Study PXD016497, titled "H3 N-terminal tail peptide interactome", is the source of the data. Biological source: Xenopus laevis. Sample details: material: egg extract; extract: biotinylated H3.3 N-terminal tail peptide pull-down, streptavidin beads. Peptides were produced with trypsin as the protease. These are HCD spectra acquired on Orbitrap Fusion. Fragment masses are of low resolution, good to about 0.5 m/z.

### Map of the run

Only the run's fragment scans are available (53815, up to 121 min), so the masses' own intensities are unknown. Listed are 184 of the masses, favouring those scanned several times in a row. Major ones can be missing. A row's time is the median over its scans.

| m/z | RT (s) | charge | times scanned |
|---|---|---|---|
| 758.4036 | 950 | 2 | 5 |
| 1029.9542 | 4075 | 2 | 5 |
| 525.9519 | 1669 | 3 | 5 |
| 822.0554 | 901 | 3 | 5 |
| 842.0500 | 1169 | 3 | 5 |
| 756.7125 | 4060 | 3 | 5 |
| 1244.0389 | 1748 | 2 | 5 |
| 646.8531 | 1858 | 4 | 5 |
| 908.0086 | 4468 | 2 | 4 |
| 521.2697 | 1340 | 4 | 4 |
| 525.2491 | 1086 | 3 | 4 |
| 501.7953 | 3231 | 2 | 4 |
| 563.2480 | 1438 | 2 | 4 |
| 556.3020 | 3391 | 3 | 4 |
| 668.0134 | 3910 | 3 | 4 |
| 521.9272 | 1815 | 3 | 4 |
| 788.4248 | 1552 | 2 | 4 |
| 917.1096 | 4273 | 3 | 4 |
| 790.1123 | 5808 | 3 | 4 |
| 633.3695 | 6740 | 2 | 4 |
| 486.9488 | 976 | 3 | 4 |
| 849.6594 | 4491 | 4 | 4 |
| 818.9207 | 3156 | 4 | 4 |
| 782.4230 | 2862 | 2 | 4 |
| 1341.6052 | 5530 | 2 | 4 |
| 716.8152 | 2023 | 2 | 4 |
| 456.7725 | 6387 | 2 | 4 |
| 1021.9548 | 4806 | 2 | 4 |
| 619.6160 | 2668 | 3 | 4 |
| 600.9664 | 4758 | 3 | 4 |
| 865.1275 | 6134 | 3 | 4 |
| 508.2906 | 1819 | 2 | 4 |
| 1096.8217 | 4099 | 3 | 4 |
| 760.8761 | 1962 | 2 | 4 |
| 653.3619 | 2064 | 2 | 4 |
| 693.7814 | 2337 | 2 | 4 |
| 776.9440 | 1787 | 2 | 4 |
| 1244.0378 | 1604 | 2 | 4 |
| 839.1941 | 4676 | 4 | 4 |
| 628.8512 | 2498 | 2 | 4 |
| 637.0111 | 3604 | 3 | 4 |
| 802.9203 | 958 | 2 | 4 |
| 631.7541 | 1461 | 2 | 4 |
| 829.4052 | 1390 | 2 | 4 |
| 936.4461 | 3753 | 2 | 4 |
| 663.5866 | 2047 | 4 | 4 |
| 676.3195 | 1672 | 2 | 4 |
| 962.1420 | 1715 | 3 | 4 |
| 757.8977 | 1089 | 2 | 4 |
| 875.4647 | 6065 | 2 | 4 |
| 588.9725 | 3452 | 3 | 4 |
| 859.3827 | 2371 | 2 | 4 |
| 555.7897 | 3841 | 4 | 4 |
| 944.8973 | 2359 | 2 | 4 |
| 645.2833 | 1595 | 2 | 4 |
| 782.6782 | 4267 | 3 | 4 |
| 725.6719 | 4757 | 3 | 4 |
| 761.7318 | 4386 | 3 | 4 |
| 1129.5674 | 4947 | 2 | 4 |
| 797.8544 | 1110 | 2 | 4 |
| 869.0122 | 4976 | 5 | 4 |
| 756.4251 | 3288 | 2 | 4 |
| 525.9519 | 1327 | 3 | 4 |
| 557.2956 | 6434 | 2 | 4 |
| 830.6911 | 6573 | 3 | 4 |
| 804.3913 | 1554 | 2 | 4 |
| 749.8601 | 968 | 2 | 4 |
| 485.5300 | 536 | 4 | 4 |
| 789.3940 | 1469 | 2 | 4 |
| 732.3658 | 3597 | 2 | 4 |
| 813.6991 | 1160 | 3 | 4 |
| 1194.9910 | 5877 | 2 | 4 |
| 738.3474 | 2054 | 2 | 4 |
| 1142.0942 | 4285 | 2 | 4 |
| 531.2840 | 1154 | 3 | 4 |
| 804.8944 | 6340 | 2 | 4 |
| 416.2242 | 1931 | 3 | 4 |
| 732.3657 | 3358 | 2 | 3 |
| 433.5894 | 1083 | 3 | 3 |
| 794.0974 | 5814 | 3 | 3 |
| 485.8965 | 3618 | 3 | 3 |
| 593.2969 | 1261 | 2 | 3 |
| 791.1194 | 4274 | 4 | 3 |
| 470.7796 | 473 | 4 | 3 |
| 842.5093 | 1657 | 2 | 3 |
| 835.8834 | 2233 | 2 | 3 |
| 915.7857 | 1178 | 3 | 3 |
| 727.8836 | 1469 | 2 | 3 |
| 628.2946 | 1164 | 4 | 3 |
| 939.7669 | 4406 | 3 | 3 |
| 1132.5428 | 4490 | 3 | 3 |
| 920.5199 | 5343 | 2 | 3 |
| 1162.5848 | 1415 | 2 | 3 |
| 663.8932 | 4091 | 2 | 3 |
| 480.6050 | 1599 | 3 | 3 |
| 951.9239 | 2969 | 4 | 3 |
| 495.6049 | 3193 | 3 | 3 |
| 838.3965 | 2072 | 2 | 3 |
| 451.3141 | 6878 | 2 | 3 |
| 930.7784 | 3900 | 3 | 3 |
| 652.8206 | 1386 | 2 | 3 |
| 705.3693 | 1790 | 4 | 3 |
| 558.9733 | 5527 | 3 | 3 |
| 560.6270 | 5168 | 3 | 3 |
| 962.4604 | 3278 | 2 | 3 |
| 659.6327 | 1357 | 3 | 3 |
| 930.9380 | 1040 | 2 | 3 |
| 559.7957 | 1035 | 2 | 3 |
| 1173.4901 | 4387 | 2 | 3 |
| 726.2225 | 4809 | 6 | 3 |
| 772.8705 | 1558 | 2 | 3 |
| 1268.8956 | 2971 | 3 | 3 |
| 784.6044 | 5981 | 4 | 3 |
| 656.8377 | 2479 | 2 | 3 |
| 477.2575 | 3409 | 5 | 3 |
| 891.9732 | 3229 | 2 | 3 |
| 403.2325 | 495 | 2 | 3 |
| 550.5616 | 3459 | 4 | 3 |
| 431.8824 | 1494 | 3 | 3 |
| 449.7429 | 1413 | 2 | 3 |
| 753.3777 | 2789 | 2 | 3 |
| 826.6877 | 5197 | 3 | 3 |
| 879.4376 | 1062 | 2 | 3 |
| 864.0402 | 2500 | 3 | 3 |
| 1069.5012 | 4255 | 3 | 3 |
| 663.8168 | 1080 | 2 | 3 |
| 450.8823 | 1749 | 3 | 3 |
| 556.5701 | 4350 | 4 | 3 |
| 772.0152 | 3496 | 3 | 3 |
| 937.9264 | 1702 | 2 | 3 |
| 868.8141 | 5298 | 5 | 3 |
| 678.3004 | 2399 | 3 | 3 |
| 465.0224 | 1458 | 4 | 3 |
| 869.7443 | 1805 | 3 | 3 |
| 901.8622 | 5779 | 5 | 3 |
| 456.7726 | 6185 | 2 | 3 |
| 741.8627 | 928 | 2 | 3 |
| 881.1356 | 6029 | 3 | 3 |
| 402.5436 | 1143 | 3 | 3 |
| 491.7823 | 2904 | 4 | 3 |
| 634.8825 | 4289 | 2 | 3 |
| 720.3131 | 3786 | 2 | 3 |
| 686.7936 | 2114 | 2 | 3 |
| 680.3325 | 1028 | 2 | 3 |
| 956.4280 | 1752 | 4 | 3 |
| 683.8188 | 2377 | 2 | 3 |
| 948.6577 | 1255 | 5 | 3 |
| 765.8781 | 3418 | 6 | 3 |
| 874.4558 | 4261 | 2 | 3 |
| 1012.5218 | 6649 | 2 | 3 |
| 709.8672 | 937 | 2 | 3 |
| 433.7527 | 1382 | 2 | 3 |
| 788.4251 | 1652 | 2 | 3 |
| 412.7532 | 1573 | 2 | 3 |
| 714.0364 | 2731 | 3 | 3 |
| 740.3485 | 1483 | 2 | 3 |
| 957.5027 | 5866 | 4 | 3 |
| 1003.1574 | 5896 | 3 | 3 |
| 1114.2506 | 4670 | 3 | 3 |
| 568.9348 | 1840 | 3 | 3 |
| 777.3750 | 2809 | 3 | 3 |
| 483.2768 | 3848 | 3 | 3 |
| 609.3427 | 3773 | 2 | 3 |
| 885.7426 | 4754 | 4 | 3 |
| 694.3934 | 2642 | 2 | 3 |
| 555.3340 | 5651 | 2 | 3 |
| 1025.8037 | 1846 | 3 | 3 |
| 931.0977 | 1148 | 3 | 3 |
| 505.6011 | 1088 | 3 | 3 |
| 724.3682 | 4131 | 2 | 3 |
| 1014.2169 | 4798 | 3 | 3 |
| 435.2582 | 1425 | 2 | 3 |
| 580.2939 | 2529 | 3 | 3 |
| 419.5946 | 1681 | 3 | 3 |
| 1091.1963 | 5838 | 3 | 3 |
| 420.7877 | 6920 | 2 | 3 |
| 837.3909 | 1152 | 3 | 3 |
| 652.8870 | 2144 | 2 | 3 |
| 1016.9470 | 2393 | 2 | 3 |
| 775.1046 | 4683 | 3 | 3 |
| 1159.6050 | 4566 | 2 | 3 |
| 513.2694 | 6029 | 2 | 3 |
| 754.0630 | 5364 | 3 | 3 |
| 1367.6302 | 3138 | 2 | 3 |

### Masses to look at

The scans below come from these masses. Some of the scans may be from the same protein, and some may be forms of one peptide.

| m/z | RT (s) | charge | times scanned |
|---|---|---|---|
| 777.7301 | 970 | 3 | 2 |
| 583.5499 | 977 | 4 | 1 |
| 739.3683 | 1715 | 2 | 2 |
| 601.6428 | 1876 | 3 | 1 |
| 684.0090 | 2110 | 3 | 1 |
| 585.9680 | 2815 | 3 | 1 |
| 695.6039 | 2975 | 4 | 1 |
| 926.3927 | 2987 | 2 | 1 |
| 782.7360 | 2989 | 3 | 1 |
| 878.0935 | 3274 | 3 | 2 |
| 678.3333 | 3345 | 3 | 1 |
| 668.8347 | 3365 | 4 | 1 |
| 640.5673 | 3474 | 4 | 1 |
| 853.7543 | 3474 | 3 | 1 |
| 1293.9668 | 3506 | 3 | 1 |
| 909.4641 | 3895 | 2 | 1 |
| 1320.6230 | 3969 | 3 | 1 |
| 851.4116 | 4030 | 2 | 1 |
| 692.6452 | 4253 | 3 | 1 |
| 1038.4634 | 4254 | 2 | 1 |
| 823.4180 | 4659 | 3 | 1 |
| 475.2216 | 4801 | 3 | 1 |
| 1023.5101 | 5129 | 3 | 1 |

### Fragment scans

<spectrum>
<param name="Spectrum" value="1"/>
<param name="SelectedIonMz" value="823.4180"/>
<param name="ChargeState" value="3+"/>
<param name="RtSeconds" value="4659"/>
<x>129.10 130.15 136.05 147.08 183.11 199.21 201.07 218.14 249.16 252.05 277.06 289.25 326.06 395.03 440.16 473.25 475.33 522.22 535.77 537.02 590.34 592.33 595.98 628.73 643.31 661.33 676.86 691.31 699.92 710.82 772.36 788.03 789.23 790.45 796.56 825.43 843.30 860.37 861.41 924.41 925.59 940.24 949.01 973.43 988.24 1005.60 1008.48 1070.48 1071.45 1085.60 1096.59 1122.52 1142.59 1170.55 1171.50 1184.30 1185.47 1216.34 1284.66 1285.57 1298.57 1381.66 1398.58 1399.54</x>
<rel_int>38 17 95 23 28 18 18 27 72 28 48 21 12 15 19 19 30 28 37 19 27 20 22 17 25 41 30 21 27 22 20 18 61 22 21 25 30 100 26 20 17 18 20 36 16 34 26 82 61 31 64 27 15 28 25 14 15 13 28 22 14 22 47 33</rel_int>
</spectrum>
ID: YLYVDRNFVNNPLAQADWAAK [secure, 99%]
From: Myosin-9 (myh9.L, O93522)
Annotation: 129.10 y1-H2O | 136.05 imm. Y | 147.08 y1 | 201.07 y2-NH3 | 218.14 y2 | 249.16 a2 | 277.06 b2 | 289.25 y3 | 440.16 b3 | 475.33 y4 | 535.77 y10++ | 590.34 y5 | 643.31 y6-H2O or b10++ | 661.33 y6 | 699.92 b11++ | 772.36 y7-NH3 | 789.23 y7 | 843.30 y8-NH3 | 860.37 y8 | 861.41 y8 13C | 924.41 b7 | 940.24 b16++ | 973.43 y9 | 1070.48 y10 | 1096.59 y19++ | 1142.59 a9 | 1170.55 b9 | 1171.50 b9 13C | 1284.66 b10 | 1285.57 b10 13C | 1298.57 y12 | 1398.58 b11 | 1399.54 b11 13C

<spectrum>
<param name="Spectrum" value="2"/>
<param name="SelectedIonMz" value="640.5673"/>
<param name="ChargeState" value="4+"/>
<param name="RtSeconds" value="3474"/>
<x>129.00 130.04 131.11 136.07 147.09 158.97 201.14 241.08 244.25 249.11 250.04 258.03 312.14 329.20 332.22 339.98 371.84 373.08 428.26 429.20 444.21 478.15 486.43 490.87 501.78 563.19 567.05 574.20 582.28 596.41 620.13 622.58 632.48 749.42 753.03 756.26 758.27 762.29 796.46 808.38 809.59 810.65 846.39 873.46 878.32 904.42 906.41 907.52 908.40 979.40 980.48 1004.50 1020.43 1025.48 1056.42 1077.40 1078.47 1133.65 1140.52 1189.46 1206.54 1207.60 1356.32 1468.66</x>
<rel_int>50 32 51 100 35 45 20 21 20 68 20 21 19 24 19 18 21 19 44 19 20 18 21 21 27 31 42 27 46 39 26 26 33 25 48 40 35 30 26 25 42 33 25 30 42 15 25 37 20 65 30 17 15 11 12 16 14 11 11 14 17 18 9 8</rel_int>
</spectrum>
ID: LYEERIAEFTTNLTEEEEKSK [probable, 90%]
From: Myosin-9 (myh9.L, O93522)
Annotation: 129.00 y1-H2O | 136.07 imm. Y | 147.09 y1 | 249.11 a2 | 620.13 y5 | 749.42 y6 | 878.32 y7 | 906.41 b15++ | 979.40 y8 | 980.48 y8 13C | 1004.50 b8 | 1077.40 y18++ | 1206.54 y10

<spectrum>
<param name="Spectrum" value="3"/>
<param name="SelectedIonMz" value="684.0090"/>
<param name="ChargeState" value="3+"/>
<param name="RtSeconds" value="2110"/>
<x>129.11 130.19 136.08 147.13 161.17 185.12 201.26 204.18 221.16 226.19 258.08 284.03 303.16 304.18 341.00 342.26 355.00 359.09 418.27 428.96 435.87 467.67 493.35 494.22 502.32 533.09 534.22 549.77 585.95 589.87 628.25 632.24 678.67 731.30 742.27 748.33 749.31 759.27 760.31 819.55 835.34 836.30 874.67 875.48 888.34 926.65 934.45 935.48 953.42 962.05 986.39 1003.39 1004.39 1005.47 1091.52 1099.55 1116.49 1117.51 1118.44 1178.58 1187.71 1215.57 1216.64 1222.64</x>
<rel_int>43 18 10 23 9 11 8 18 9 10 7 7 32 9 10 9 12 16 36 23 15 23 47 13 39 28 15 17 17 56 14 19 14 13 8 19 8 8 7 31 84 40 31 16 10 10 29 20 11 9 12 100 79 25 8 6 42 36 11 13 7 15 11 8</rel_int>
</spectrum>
ID: QLRTEMEDLVSSKDDVGK [secure, 99%]
From: Myosin-9 (myh9.L, O93522)
Annotation: 129.11 y1-H2O | 147.13 y1 | 204.18 y2 | 258.08 y5-H2O++ | 303.16 y3 | 418.27 y4 | 467.67 y9++ | 502.32 b8++ | 533.09 y5 | 549.77 b9-H2O++ | 628.25 b5 | 731.30 y7-NH3 or a6 | 742.27 b6-NH3 | 748.33 y7 | 749.31 y7 13C | 759.27 b6 or b13++ | 835.34 y8 | 836.30 y8 13C | 874.67 b15++ | 888.34 b7 | 934.45 y9 | 935.48 y9 13C | 986.39 b8-NH3 | 1003.39 b8 | 1004.39 b8 13C | 1099.55 b9-NH3 | 1116.49 b9 | 1117.51 b9 13C | 1215.57 b10 | 1216.64 b10 13C

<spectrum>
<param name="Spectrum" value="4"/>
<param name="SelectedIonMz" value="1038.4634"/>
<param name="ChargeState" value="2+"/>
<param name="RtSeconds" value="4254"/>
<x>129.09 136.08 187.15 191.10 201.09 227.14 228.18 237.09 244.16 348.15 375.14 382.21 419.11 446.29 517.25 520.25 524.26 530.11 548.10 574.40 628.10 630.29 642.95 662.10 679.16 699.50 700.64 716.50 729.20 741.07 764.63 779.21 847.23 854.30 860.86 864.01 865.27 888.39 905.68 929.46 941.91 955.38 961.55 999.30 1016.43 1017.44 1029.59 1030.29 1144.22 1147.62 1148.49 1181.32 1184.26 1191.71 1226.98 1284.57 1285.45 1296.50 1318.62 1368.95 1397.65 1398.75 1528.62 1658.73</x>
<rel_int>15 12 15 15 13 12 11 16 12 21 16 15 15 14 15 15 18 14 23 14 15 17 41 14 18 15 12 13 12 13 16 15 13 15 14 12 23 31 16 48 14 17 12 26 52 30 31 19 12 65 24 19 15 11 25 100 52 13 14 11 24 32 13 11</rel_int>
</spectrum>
ID: SMEAEMIHMQEELAAAER [secure, 99%]
From: Myosin-9 (myh9.L, O93522)
Annotation: 191.10 a2 | 201.09 b2-H2O | 348.15 b3 | 375.14 y3 | 419.11 b4 | 446.29 y4 | 517.25 y5 | 520.25 a5 | 530.11 b5-H2O | 548.10 b5 | 574.40 y10++ | 630.29 y6 | 642.95 y11++ | 679.16 b6 | 699.50 y12++ | 888.39 y8 | 929.46 y16++ or b8 | 1016.43 y9 | 1017.44 y9 13C | 1029.59 parent-H2O++ | 1147.62 y10 | 1148.49 y10 13C | 1284.57 y11 | 1285.45 y11 13C | 1397.65 y12 | 1528.62 y13

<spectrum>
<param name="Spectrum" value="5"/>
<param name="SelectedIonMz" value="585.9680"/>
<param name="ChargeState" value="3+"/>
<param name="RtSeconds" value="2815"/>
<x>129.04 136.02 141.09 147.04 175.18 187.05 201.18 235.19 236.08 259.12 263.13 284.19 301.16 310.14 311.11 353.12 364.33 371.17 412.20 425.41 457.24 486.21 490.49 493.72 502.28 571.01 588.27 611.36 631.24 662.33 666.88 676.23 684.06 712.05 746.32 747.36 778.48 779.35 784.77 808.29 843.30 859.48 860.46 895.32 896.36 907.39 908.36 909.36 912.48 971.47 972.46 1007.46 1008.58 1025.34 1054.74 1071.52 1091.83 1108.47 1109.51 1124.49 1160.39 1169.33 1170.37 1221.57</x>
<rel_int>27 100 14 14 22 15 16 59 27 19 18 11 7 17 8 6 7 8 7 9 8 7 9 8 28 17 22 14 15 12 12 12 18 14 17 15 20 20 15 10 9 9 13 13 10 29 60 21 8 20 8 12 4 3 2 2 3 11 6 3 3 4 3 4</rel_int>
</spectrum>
ID: ADFSIIHYAGRVDYK via the M+1 peak [secure, 99%]
From: Myosin-9 (myh9.L, O93522)
Annotation: 129.04 y1-H2O | 136.02 imm. Y | 147.04 y1 | 187.05 b2 | 310.14 y2 | 425.41 y3 | 486.21 y8++ | 611.36 y10++ | 662.33 y5-H2O | 784.77 y13++ | 808.29 y7 | 971.47 y8 | 972.46 y8 13C | 1108.47 y9 | 1109.51 y9 13C | 1221.57 y10

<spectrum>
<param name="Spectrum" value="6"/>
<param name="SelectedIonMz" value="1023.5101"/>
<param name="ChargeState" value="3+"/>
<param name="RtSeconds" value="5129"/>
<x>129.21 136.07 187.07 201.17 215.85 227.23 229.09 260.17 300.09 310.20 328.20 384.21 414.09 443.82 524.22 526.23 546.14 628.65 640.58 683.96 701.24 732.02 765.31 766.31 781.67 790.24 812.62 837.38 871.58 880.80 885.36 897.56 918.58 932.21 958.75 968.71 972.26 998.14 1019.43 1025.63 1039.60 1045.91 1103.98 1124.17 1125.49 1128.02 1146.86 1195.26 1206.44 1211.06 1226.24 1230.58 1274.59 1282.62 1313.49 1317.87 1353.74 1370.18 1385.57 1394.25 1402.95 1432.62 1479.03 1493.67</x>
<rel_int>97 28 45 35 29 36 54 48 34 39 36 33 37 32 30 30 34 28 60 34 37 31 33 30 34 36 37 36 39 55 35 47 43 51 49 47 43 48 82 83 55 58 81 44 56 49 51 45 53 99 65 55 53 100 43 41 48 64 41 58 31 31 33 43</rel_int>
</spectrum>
ID: LGKDFSTLESQFQDAQELLQEETRQK [probable, 90%]
From: Myosin-9 (myh9.L, O93522)
Annotation: 414.09 b4 | 524.22 y13-H2O+++ | 790.24 y6 | 918.58 y7 | 932.21 y15++ | 1019.43 b18++ | 1039.60 y17++ | 1103.98 y18++ | 1206.44 b11 | 1211.06 y20++ | 1353.74 b12 | 1385.57 y23++

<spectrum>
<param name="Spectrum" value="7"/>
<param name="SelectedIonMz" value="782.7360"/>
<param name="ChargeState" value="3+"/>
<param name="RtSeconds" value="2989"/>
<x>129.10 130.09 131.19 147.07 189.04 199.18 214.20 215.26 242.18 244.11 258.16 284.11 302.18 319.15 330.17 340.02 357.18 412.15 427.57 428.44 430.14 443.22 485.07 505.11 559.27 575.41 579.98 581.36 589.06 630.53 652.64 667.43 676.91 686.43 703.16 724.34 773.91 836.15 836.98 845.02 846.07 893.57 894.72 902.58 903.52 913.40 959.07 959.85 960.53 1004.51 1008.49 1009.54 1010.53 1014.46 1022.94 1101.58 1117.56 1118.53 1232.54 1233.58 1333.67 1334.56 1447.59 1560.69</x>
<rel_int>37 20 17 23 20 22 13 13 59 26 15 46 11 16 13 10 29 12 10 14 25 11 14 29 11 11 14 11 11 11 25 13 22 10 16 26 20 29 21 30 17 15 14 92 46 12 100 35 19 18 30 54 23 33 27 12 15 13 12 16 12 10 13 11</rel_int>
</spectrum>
ID: STLQIDQLNTDLTAERSNAQK [secure, 99%]
From: Myosin-9 (myh9.L, O93522)
Annotation: 129.10 y1-H2O | 147.07 y1 | 189.04 b2 | 258.16 y2-NH3 | 284.11 b3-H2O | 302.18 b3 | 412.15 b4-H2O | 430.14 b4 | 443.22 y4-NH3 | 559.27 y10++ | 667.43 y12++ | 703.16 y6 | 724.34 y13++ | 845.02 y15++ | 893.57 y16-H2O++ | 902.58 y16++ | 959.07 y17++ | 1004.51 y9 | 1022.94 y18++ | 1117.56 y10 | 1118.53 y10 13C | 1232.54 y11 | 1333.67 y12 | 1334.56 y12 13C | 1447.59 y13 | 1560.69 y14

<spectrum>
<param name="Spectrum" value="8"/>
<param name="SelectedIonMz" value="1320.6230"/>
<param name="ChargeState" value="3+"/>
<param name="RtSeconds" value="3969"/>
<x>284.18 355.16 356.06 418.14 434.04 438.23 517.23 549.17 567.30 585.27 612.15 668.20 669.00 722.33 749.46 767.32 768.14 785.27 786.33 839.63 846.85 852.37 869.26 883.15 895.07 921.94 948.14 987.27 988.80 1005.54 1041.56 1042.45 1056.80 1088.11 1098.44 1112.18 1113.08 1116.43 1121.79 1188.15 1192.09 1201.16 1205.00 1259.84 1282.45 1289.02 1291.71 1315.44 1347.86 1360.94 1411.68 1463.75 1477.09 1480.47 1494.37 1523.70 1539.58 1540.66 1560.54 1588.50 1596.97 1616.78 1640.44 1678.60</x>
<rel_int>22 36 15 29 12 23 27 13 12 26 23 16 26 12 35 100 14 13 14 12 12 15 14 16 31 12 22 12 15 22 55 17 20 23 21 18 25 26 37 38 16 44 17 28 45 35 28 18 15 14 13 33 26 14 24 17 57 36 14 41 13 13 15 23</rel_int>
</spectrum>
ID: PGEATETVPAAEQELHQPQVES(+79.97)APSPSAPAEGAVVAEAK [favoured, 75%]; else PGEATETVPAAEQELHQPQVESAPS(+79.97)PSAPAEGAVVAEAK [outside chance, 5%]
Same sequence; the site is what is uncertain.
From: Nascent polypeptide-associated complex subunit alpha isoform X1 (naca.S, A0A8J1MBE5), if the peptide is right
Annotation (top candidate): 284.18 b3 | 355.16 b4 | 418.14 y4 | 438.23 b5-H2O | 517.23 y5 | 567.30 b6-H2O | 585.27 b6 | 668.20 b7-H2O | 767.32 b8-H2O | 768.14 b8-H2O 13C | 785.27 b8 | 895.07 b17++ | 1041.56 y11 | 1042.45 y11 13C | 1121.79 b21++ | 1205.00 b22++ | 1289.02 b24++ | 1463.75 y16-NH3 | 1523.70 b15 | 1539.58 y30++ | 1588.50 y31++

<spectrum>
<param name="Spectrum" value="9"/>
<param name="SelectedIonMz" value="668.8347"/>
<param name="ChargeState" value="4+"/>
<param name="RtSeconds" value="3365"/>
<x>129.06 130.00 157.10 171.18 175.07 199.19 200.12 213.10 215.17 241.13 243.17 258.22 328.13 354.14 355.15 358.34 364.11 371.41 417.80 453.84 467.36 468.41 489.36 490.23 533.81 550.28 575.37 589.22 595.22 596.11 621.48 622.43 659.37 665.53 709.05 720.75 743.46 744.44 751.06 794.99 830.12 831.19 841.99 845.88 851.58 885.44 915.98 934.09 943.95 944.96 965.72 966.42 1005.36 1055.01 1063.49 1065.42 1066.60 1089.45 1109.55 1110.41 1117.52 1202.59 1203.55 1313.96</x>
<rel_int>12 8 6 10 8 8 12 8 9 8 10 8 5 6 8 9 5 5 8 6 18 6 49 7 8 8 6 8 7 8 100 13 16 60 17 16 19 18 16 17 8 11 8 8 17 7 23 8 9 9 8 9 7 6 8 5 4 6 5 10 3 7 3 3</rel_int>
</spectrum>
ID: KMQQNIVELEEQLEEEEAARQK [probable, 90%]
From: Myosin-9 (myh9.L, O93522)
Annotation: 129.06 y1-H2O | 243.17 b2-NH3 | 258.22 y2-NH3 | 665.53 y11++ | 743.46 b6 | 794.99 y13++ | 831.19 y7 | 851.58 y14++ | 915.98 y15++ | 965.72 y16++ | 1089.45 y9 | 1202.59 y10 | 1203.55 y10 13C

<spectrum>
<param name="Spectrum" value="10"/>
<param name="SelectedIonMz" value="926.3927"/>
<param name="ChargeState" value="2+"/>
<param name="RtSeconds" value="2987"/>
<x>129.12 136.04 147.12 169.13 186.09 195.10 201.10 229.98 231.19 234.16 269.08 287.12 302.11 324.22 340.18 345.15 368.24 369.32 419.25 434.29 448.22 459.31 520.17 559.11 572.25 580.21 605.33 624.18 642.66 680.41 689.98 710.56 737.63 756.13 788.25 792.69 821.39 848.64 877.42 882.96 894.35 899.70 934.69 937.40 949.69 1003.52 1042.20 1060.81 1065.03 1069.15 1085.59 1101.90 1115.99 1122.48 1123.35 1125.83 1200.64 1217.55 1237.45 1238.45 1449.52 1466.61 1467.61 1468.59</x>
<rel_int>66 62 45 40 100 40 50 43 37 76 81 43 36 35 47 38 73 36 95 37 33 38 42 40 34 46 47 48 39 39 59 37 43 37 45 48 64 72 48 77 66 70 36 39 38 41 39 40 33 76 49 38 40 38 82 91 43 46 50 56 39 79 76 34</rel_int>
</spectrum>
ID: GQTVNDDWDTDWGQSK [secure, 99%]
From: N-terminal kinase-like protein (scyl1, Q561M0)
Annotation: 129.12 y1-H2O | 147.12 y1 | 186.09 b2 | 234.16 y2 | 287.12 b3 | 368.24 b4-H2O | 419.25 y4 | 605.33 y5 | 821.39 y7 | 1122.48 y9 | 1237.45 y10 | 1466.61 y12 | 1467.61 y12 13C

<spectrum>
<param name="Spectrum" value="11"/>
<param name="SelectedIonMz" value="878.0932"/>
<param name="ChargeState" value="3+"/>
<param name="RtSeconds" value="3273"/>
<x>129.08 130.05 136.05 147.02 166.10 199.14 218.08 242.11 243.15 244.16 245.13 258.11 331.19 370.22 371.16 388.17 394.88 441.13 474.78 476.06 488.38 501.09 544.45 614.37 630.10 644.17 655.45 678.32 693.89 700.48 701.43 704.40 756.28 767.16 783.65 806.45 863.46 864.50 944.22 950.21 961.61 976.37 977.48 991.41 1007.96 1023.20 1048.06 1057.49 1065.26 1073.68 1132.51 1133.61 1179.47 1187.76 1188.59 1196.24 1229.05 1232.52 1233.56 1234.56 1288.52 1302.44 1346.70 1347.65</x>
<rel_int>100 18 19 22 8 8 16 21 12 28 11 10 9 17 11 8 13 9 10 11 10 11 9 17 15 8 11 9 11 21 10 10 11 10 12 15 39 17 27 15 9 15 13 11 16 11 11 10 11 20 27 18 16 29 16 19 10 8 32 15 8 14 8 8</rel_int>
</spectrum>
ID: LKQMEDEKNGLLEQLEEEEEAK [secure, 99%]
From: Myosin-9 (myh9.L, O93522)
Annotation: 129.08 y1-H2O | 147.02 y1 | 218.08 y2 | 242.11 b2 | 370.22 b3 | 476.06 y4 | 700.48 b12++ | 863.46 y7 | 864.50 y7 13C | 950.21 b16++ | 976.37 y8 | 1132.51 y19++ | 1196.24 y20++ | 1233.56 y10 | 1234.56 y10 13C | 1346.70 y11 | 1347.65 y11 13C

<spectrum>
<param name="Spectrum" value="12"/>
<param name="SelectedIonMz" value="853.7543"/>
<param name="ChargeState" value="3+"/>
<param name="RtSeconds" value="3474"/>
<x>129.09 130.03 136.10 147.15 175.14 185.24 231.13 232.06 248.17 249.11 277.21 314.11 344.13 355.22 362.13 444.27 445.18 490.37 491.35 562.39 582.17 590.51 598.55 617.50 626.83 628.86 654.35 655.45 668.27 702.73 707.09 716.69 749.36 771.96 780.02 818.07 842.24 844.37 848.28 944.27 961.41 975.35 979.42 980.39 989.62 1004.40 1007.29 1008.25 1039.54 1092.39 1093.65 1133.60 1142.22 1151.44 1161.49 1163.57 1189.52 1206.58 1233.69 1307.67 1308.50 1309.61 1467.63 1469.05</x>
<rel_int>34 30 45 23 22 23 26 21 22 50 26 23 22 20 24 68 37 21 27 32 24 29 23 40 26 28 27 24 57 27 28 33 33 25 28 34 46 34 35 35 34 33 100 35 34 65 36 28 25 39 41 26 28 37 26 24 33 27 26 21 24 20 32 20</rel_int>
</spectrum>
The same neutral mass as scan 2, in a different charge state and at about the same time. Recurring here: that scan's b8, y1, y6, y8 and y10.
ID: LYEERIAEFTTNLTEEEEKSK [secure, 99%]
From: Myosin-9 (myh9.L, O93522)
Annotation: 129.09 y1-H2O | 136.10 imm. Y | 147.15 y1 | 249.11 a2 | 277.21 b2 | 344.13 y3-H2O | 362.13 y3 | 490.37 y8++ | 491.35 y4 | 562.39 y14+++ | 626.83 b10++ | 654.35 y11++ | 668.27 b11-H2O++ | 749.36 y6 | 979.42 y8 | 980.39 y8 13C | 1004.40 b8 | 1092.39 y9 | 1142.22 y19++ | 1151.44 b9 | 1163.57 b19++ | 1206.58 y10 | 1307.67 y11 | 1467.63 b12

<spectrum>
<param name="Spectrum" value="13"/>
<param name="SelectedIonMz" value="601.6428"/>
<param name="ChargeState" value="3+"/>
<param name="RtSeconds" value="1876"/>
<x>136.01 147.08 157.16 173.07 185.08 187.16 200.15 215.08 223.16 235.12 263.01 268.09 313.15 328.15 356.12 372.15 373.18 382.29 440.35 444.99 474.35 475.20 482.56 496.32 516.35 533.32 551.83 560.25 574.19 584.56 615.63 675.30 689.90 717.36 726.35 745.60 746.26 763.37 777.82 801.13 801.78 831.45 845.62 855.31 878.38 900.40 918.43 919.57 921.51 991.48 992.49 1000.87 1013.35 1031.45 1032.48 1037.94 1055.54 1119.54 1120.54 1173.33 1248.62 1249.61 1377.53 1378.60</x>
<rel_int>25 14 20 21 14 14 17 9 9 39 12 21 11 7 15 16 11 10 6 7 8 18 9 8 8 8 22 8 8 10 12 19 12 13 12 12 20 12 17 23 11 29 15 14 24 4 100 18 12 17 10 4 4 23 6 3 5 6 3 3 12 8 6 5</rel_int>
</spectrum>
ID: IAQLEEQLDTETKER [secure, 99%]
From: Myosin-9 (myh9.L, O93522)
Annotation: 185.08 b2 | 313.15 b3 | 382.29 y6++ | 496.32 y8++ | 516.35 y4-NH3 | 533.32 y4 | 560.25 y9++ | 746.26 y12++ or y6-NH3 | 763.37 y6 | 845.62 y14++ | 878.38 y7 | 991.48 y8 | 992.49 y8 13C | 1119.54 y9 | 1120.54 y9 13C | 1248.62 y10 | 1249.61 y10 13C | 1377.53 y11 | 1378.60 y11 13C

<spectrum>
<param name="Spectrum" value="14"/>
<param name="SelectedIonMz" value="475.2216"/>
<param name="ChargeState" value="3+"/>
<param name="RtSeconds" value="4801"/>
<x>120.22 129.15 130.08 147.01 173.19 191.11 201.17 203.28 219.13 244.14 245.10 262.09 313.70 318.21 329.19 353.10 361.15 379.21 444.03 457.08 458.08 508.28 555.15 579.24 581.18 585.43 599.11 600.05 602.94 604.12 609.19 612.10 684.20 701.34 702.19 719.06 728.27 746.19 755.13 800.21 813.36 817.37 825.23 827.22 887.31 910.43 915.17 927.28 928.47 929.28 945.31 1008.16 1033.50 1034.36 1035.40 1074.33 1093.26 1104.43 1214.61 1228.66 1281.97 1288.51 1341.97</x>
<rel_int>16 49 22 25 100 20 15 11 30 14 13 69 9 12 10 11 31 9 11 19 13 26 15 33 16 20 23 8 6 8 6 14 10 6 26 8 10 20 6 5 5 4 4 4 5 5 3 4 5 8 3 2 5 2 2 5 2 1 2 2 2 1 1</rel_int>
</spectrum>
ID: no reliable match

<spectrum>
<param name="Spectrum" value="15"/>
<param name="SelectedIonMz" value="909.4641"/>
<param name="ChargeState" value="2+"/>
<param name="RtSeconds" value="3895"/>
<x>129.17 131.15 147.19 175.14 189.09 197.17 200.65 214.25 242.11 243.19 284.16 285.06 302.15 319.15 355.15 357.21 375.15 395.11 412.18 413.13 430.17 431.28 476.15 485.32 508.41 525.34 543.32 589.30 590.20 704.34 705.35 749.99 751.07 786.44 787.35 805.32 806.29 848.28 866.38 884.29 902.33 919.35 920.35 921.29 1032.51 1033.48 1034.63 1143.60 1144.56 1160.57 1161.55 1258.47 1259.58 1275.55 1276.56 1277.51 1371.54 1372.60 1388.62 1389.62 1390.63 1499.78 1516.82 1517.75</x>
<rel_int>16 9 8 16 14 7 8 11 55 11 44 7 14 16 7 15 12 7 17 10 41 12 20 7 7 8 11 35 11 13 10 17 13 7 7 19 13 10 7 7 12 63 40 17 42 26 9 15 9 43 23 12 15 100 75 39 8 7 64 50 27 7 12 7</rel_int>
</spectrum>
Compared with scan 7, this peptide measures about 528.27 Da lighter. Recurring here: that scan's b2, b3 and b4. Moved by the same mass: that scan's y6 to 175.14 (y1 here), y9 to 476.15 (y4 here), y10 to 589.30 (y5 here), y11 to 704.34 (y6 here), y12 to 805.32 (y7 here).
ID: STLQIDQLNTDLTAER [secure, 99%]
From: Myosin-9 (myh9.L, O93522)
Annotation: 175.14 y1 | 189.09 b2 | 284.16 b3-H2O | 302.15 b3 | 357.21 y3-H2O | 375.15 y3 | 412.18 b4-H2O | 430.17 b4 | 431.28 b4 13C | 476.15 y4 | 525.34 b5-H2O | 543.32 b5 | 589.30 y5 | 590.20 y5 13C | 704.34 y6 | 749.99 y13-H2O++ | 786.44 b7 | 805.32 y7 | 866.38 y15++ | 902.33 y8-NH3 | 919.35 y8 | 920.35 y8 13C | 1032.51 y9 | 1033.48 y9 13C | 1143.60 y10-NH3 | 1144.56 y10-NH3 13C | 1160.57 y10 | 1161.55 y10 13C | 1258.47 y11-NH3 | 1275.55 y11 | 1276.56 y11 13C | 1371.54 y12-NH3 | 1372.60 y12-NH3 13C | 1388.62 y12 | 1389.62 y12 13C | 1499.78 y13-NH3 | 1516.82 y13 | 1517.75 y13 13C

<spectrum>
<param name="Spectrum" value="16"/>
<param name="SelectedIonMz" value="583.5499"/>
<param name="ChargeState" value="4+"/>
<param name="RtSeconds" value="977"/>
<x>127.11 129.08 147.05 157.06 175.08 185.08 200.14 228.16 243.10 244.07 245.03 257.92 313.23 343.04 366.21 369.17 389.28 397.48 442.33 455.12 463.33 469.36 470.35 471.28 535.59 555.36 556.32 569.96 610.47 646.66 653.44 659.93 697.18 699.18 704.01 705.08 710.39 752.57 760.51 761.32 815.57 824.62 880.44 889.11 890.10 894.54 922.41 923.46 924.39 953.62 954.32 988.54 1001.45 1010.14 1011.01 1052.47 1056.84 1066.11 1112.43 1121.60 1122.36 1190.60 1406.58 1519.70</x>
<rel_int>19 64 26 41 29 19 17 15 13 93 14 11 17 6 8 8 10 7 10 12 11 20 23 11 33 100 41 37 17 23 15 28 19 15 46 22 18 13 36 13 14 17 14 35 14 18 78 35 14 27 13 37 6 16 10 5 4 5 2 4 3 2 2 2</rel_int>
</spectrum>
Relative to scan 13, the neutral mass is about 528.26 Da heavier. The peaks in common include that scan's b2 and b3. Moved by the same mass, divided by the ion's charge: scan 13's y6++ to 646.66 (y11++ here), y7 to 1406.58 (y12 here), y8 to 1519.70 (y13 here), y8++ to 760.51 (y13++ here), y9++ to 824.62 (y14++ here).
ID: IAQLEEQLDTETKERQNASK [secure, 99%]
From: Myosin-9 (myh9.L, O93522)
Annotation: 129.08 y1-H2O | 147.05 y1 | 157.06 a2 | 185.08 b2 | 313.23 b3 | 397.48 y10+++ | 463.33 b8++ | 555.36 b5 | 556.32 b5 13C | 646.66 y11++ | 704.01 y12++ | 760.51 y13++ | 824.62 y14++ | 889.11 y15++ | 953.62 y16++ | 1010.14 y17++ | 1190.60 y10 | 1406.58 y12 | 1519.70 y13

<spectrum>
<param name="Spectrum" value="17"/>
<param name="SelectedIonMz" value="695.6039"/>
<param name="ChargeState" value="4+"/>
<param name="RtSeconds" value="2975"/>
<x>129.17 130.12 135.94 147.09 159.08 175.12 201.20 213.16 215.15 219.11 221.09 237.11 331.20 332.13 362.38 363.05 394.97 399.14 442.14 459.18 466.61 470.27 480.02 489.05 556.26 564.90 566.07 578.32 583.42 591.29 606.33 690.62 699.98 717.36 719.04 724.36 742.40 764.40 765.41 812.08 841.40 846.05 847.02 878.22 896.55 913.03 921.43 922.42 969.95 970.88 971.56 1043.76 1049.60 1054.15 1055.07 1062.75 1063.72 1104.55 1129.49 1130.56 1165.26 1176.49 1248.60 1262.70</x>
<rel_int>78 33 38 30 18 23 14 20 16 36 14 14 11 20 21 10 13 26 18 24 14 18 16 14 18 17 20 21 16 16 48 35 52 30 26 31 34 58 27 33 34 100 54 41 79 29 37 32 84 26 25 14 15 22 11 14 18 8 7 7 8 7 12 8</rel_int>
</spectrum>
ID: KTGGDPVSVFTYEIRPGAEEQTQAAK [probable, 90%]
From: N-terminal kinase-like protein (scyl1, Q561M0)
Annotation: 129.17 y1-H2O | 135.94 imm. Y | 147.09 y1 | 213.16 b2-NH3 | 399.14 y4-H2O | 442.14 b5-NH3 | 459.18 b5 | 556.26 b6 | 583.42 b16+++ | 699.98 y13++ | 724.36 b8-H2O | 742.40 b8 | 764.40 y14++ | 841.40 b9 | 846.05 y15++ | 896.55 y16++ | 969.95 y17++ | 971.56 b10-NH3 | 1054.15 y19-H2O++ | 1129.49 y11

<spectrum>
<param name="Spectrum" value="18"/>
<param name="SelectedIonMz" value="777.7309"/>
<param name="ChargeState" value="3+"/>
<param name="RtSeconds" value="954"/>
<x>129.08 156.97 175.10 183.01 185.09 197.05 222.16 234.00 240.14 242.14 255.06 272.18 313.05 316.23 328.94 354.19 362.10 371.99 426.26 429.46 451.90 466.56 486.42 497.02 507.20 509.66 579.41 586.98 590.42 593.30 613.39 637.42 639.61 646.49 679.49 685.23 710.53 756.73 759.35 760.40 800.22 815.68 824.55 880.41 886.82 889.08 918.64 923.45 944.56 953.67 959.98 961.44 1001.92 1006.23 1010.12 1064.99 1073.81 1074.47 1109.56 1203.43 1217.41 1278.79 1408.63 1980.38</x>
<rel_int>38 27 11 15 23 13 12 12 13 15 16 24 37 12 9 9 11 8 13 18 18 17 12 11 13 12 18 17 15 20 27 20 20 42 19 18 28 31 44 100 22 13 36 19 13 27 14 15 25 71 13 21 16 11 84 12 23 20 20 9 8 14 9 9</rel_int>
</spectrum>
Same neutral mass as scan 16, in a different charge state and at about the same time. Shared peaks include scan 16's b2, b3, y11++, y13++, y14++, y15++, y16++ and y17++.
ID: IAQLEEQLDTETKERQNASK [probable, 90%]
From: Myosin-9 (myh9.L, O93522)
Annotation: 129.08 y1-H2O | 185.09 b2 | 234.00 y2 | 313.05 b3 | 426.26 b4 | 586.98 y10-H2O++ or y15-H2O+++ | 593.30 y15+++ | 637.42 y11-H2O++ | 646.49 y11++ | 760.40 y13++ | 824.55 y14++ | 889.08 y15++ | 944.56 y16-H2O++ | 953.67 y16++ | 1010.12 y17++ | 1064.99 y18-H2O++ | 1074.47 y18++ | 1109.56 y19++

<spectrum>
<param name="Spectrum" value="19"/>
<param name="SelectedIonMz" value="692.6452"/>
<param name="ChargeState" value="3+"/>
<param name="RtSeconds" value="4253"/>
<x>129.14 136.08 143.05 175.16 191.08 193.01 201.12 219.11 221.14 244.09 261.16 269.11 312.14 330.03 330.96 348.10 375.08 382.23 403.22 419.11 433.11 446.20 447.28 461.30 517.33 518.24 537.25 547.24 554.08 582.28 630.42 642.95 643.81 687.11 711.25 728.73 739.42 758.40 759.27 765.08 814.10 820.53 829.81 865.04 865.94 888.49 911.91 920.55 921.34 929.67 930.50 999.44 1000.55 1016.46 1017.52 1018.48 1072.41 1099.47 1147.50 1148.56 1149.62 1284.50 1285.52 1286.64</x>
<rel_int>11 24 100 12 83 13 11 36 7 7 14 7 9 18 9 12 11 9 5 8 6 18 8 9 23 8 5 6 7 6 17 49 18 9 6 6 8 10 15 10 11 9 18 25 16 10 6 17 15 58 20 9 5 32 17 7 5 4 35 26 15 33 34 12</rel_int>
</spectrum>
The same neutral mass as scan 4, at another charge and at about the same time. Shared peaks include scan 4's y4, y5, y6, y8, y9, y10, y11 and y11++.
ID: SMEAEMIHMQEELAAAER [secure, 99%]
From: Myosin-9 (myh9.L, O93522)
Annotation: 175.16 y1 | 191.08 a2 | 201.12 b2-H2O | 219.11 b2 | 330.03 b3-H2O | 348.10 b3 | 375.08 y3 | 419.11 b4 | 446.20 y4 | 517.33 y5 | 518.24 y5 13C | 630.42 y6 | 642.95 y11++ | 759.27 y7 | 765.08 y13++ | 820.53 y14-H2O++ | 829.81 y14++ | 865.04 y15++ | 888.49 y8 | 920.55 y16-H2O++ | 929.67 y16++ | 999.44 y9-NH3 | 1000.55 y9-NH3 13C | 1016.46 y9 | 1017.52 y9 13C | 1147.50 y10 | 1148.56 y10 13C | 1284.50 y11

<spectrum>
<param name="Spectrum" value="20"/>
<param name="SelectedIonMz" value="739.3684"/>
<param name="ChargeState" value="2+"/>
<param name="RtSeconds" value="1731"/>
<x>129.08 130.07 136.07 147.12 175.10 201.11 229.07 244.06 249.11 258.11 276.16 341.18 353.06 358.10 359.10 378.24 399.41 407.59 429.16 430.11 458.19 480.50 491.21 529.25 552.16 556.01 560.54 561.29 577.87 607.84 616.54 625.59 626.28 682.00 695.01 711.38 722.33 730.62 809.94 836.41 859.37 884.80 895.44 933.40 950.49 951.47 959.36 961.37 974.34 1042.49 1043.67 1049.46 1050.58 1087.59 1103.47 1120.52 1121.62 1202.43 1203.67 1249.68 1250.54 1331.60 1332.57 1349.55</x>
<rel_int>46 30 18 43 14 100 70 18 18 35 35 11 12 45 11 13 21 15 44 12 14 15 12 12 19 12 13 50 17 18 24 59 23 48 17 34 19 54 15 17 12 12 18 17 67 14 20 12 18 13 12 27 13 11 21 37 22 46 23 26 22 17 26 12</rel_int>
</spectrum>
ID: DLEAVNQRFEEK [secure, 99%]
From: Myosin-9 (myh9.L, O93522)
Annotation: 129.08 y1-H2O | 147.12 y1 | 201.11 a2 | 229.07 b2 | 258.11 y2-H2O | 276.16 y2 | 358.10 b3 | 359.10 b3 13C | 429.16 b4 | 430.11 b4 13C | 552.16 y4 | 561.29 y9++ | 625.59 y10++ | 682.00 y11++ | 730.62 parent-H2O++ | 836.41 y6 | 933.40 y7-NH3 | 950.49 y7 | 951.47 y7 13C | 1049.46 y8 | 1050.58 y8 13C | 1103.47 y9-NH3 | 1120.52 y9 | 1121.62 y9 13C | 1202.43 b10 | 1249.68 y10 | 1250.54 y10 13C | 1331.60 b11

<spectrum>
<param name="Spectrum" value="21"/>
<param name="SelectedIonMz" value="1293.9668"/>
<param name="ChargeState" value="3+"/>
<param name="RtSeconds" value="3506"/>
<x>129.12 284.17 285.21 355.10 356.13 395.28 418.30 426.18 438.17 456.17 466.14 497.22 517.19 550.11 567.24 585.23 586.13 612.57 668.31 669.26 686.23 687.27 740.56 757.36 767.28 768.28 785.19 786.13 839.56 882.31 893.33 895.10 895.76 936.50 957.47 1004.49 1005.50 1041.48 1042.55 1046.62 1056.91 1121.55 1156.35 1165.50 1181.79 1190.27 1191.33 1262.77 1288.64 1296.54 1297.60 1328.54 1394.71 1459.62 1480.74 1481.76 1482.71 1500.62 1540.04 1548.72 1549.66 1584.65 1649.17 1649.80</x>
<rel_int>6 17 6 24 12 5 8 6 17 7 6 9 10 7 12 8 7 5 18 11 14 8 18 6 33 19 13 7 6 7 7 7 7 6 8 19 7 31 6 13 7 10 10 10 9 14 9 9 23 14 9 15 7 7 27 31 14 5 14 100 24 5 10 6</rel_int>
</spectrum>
ID: PGEATETVPAAEQELHQPQVESAPSPSAPAEGAVVAEAK [probable, 90%]
From: Nascent polypeptide-associated complex subunit alpha isoform X1 (naca.S, A0A8J1MBE5)
Annotation: 129.12 y1-H2O | 284.17 b3 | 355.10 b4 | 418.30 y4 | 438.17 b5-H2O | 456.17 b5 | 517.19 y5 | 567.24 b6-H2O | 585.23 b6 | 668.31 b7-H2O | 686.23 b7 | 757.36 a8 | 767.28 b8-H2O | 768.28 b8-H2O 13C | 785.19 b8 | 786.13 b8 13C | 882.31 b9 | 895.10 b17++ | 1041.48 y11 | 1042.55 y11 13C | 1046.62 y22++ | 1056.91 b20++ | 1121.55 b21++ | 1165.50 b22++ | 1296.54 y14 | 1297.60 y14 13C | 1459.62 b29-H2O++ | 1480.74 y16 | 1481.76 y16 13C | 1548.72 y31++

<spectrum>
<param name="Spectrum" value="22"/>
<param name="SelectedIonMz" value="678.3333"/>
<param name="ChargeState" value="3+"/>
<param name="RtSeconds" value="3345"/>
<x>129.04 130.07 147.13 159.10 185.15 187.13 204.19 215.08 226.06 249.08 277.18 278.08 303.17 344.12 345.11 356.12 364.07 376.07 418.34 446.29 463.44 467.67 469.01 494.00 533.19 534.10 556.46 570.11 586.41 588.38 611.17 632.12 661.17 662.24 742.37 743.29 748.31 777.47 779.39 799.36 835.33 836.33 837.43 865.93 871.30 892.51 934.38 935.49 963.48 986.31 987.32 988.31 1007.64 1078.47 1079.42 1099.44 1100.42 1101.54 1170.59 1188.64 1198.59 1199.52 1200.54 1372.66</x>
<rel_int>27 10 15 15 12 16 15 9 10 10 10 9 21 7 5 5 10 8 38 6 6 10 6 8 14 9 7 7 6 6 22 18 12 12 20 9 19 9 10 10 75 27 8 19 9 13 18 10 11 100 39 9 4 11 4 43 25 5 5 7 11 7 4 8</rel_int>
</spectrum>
Compared with scan 3, this peptide measures about 17.03 Da lighter. Shared peaks include scan 3's y1, y2, y3, y5, y7, y8, y9 and y9++. Moved by the same mass: that scan's b5 to 611.17, b7 to 871.30, b8 to 986.31, b9 to 1099.44, b10 to 1198.59.
ID: (-17.03)-QLRTEMEDLVSSKDDVGK [secure, 99%]
From: Myosin-9 (myh9.L, O93522)
Annotation: 129.04 y1-H2O | 147.13 y1 | 187.13 y2-NH3 | 204.19 y2 | 303.17 y3 | 364.07 b3-NH3 | 418.34 y8++ or y4 | 467.67 y9++ | 533.19 y5 | 611.17 b5 | 661.17 y6 | 742.37 b6 | 743.29 b6 13C | 748.31 y7 | 799.36 b14-H2O++ | 835.33 y8 | 836.33 y8 13C | 865.93 b15++ | 871.30 b7 | 934.38 y9 | 935.49 y9 13C | 986.31 b8 | 987.32 b8 13C | 1099.44 b9 | 1100.42 b9 13C | 1198.59 b10 | 1199.52 b10 13C | 1372.66 b12

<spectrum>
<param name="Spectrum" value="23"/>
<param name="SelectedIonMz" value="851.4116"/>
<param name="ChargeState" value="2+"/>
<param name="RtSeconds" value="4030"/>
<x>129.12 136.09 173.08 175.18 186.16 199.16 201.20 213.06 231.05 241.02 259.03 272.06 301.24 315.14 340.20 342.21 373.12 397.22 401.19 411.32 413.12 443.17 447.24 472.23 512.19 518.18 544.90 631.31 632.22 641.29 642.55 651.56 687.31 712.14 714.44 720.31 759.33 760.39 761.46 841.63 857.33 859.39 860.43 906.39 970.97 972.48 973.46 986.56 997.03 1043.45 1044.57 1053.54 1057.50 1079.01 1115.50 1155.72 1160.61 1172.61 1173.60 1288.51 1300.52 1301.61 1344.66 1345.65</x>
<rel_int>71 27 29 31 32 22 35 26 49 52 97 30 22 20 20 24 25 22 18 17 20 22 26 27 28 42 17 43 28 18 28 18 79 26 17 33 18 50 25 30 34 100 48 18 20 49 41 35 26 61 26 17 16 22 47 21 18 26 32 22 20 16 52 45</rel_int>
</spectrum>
ID: EEVGDEAIVELAENGK [secure, 99%]
From: Myosin-9 (myh9.L, O93522)
Annotation: 129.12 y1-H2O | 186.16 y2-H2O | 231.05 a2 | 241.02 b2-H2O | 259.03 b2 | 340.20 b3-H2O | 397.22 b4-H2O | 447.24 y4 | 512.19 b5-H2O | 518.18 y5 | 631.31 y6 | 641.29 b6-H2O | 712.14 b7-H2O | 760.39 y7 | 761.46 y7 13C | 859.39 y8 | 860.43 y8 13C | 972.48 y9 | 1043.45 y10 | 1044.57 y10 13C | 1172.61 y11 | 1344.66 y13 | 1345.65 y13 13C

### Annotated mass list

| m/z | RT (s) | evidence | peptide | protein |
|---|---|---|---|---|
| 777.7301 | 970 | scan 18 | IAQLEEQLDTETKERQNASK | myh9.L |
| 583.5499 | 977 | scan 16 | IAQLEEQLDTETKERQNASK | myh9.L |
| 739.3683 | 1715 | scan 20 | DLEAVNQRFEEK | myh9.L |
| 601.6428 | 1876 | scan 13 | IAQLEEQLDTETKER | myh9.L |
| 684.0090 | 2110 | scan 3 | QLRTEMEDLVSSKDDVGK | myh9.L |
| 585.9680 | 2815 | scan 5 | ADFSIIHYAGRVDYK via the M+1 peak | myh9.L |
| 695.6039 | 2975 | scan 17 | KTGGDPVSVFTYEIRPGAEEQTQAAK | scyl1 |
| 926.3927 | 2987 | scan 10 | GQTVNDDWDTDWGQSK | scyl1 |
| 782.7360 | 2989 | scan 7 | STLQIDQLNTDLTAERSNAQK | myh9.L |
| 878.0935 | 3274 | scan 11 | LKQMEDEKNGLLEQLEEEEEAK | myh9.L |
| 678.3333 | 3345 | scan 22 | (-17.03)-QLRTEMEDLVSSKDDVGK | myh9.L |
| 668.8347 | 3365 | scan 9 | KMQQNIVELEEQLEEEEAARQK | myh9.L |
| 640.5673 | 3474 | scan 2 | LYEERIAEFTTNLTEEEEKSK | myh9.L |
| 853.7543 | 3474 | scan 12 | LYEERIAEFTTNLTEEEEKSK | myh9.L |
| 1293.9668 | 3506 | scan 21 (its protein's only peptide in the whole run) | PGEATETVPAAEQELHQPQVESAPSPSAPAEGAVVAEAK | naca.S (rests on one peptide) |
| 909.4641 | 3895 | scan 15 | STLQIDQLNTDLTAER | myh9.L |
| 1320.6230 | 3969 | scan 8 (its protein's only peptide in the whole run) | PGEATETVPAAEQELHQPQVES(+79.97)APSPSAPAEGAVVAEAK (uncertain) | naca.S, if the peptide is right (rests on one peptide) |
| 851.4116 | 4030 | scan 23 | EEVGDEAIVELAENGK | myh9.L |
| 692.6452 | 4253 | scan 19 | SMEAEMIHMQEELAAAER | myh9.L |
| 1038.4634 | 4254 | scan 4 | SMEAEMIHMQEELAAAER | myh9.L |
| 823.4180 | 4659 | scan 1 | YLYVDRNFVNNPLAQADWAAK | myh9.L |
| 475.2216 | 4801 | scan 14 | no label | - |
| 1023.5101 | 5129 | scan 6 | LGKDFSTLESQFQDAQELLQEETRQK | myh9.L |

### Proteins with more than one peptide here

- Scans 1, 2, 3, 4, 5, 6, 7, 9, 11, 12, 13, 15, 16, 18, 19, 20, 22 and 23: 14 peptides of Myosin-9 (myh9.L, O93522). These scans cover residues 9-29, 48-63, 566-580, 940-961, 996-1016, 1299-1324, 1331-1352, 1393-1404, 1501-1518, 1677-1694, 1755-1775 and 1816-1835 of its 1964 residues.
- Scans 10 and 17: 2 peptides of N-terminal kinase-like protein (scyl1, Q561M0). These scans cover residues 35-60 and 655-670 of its 827 residues.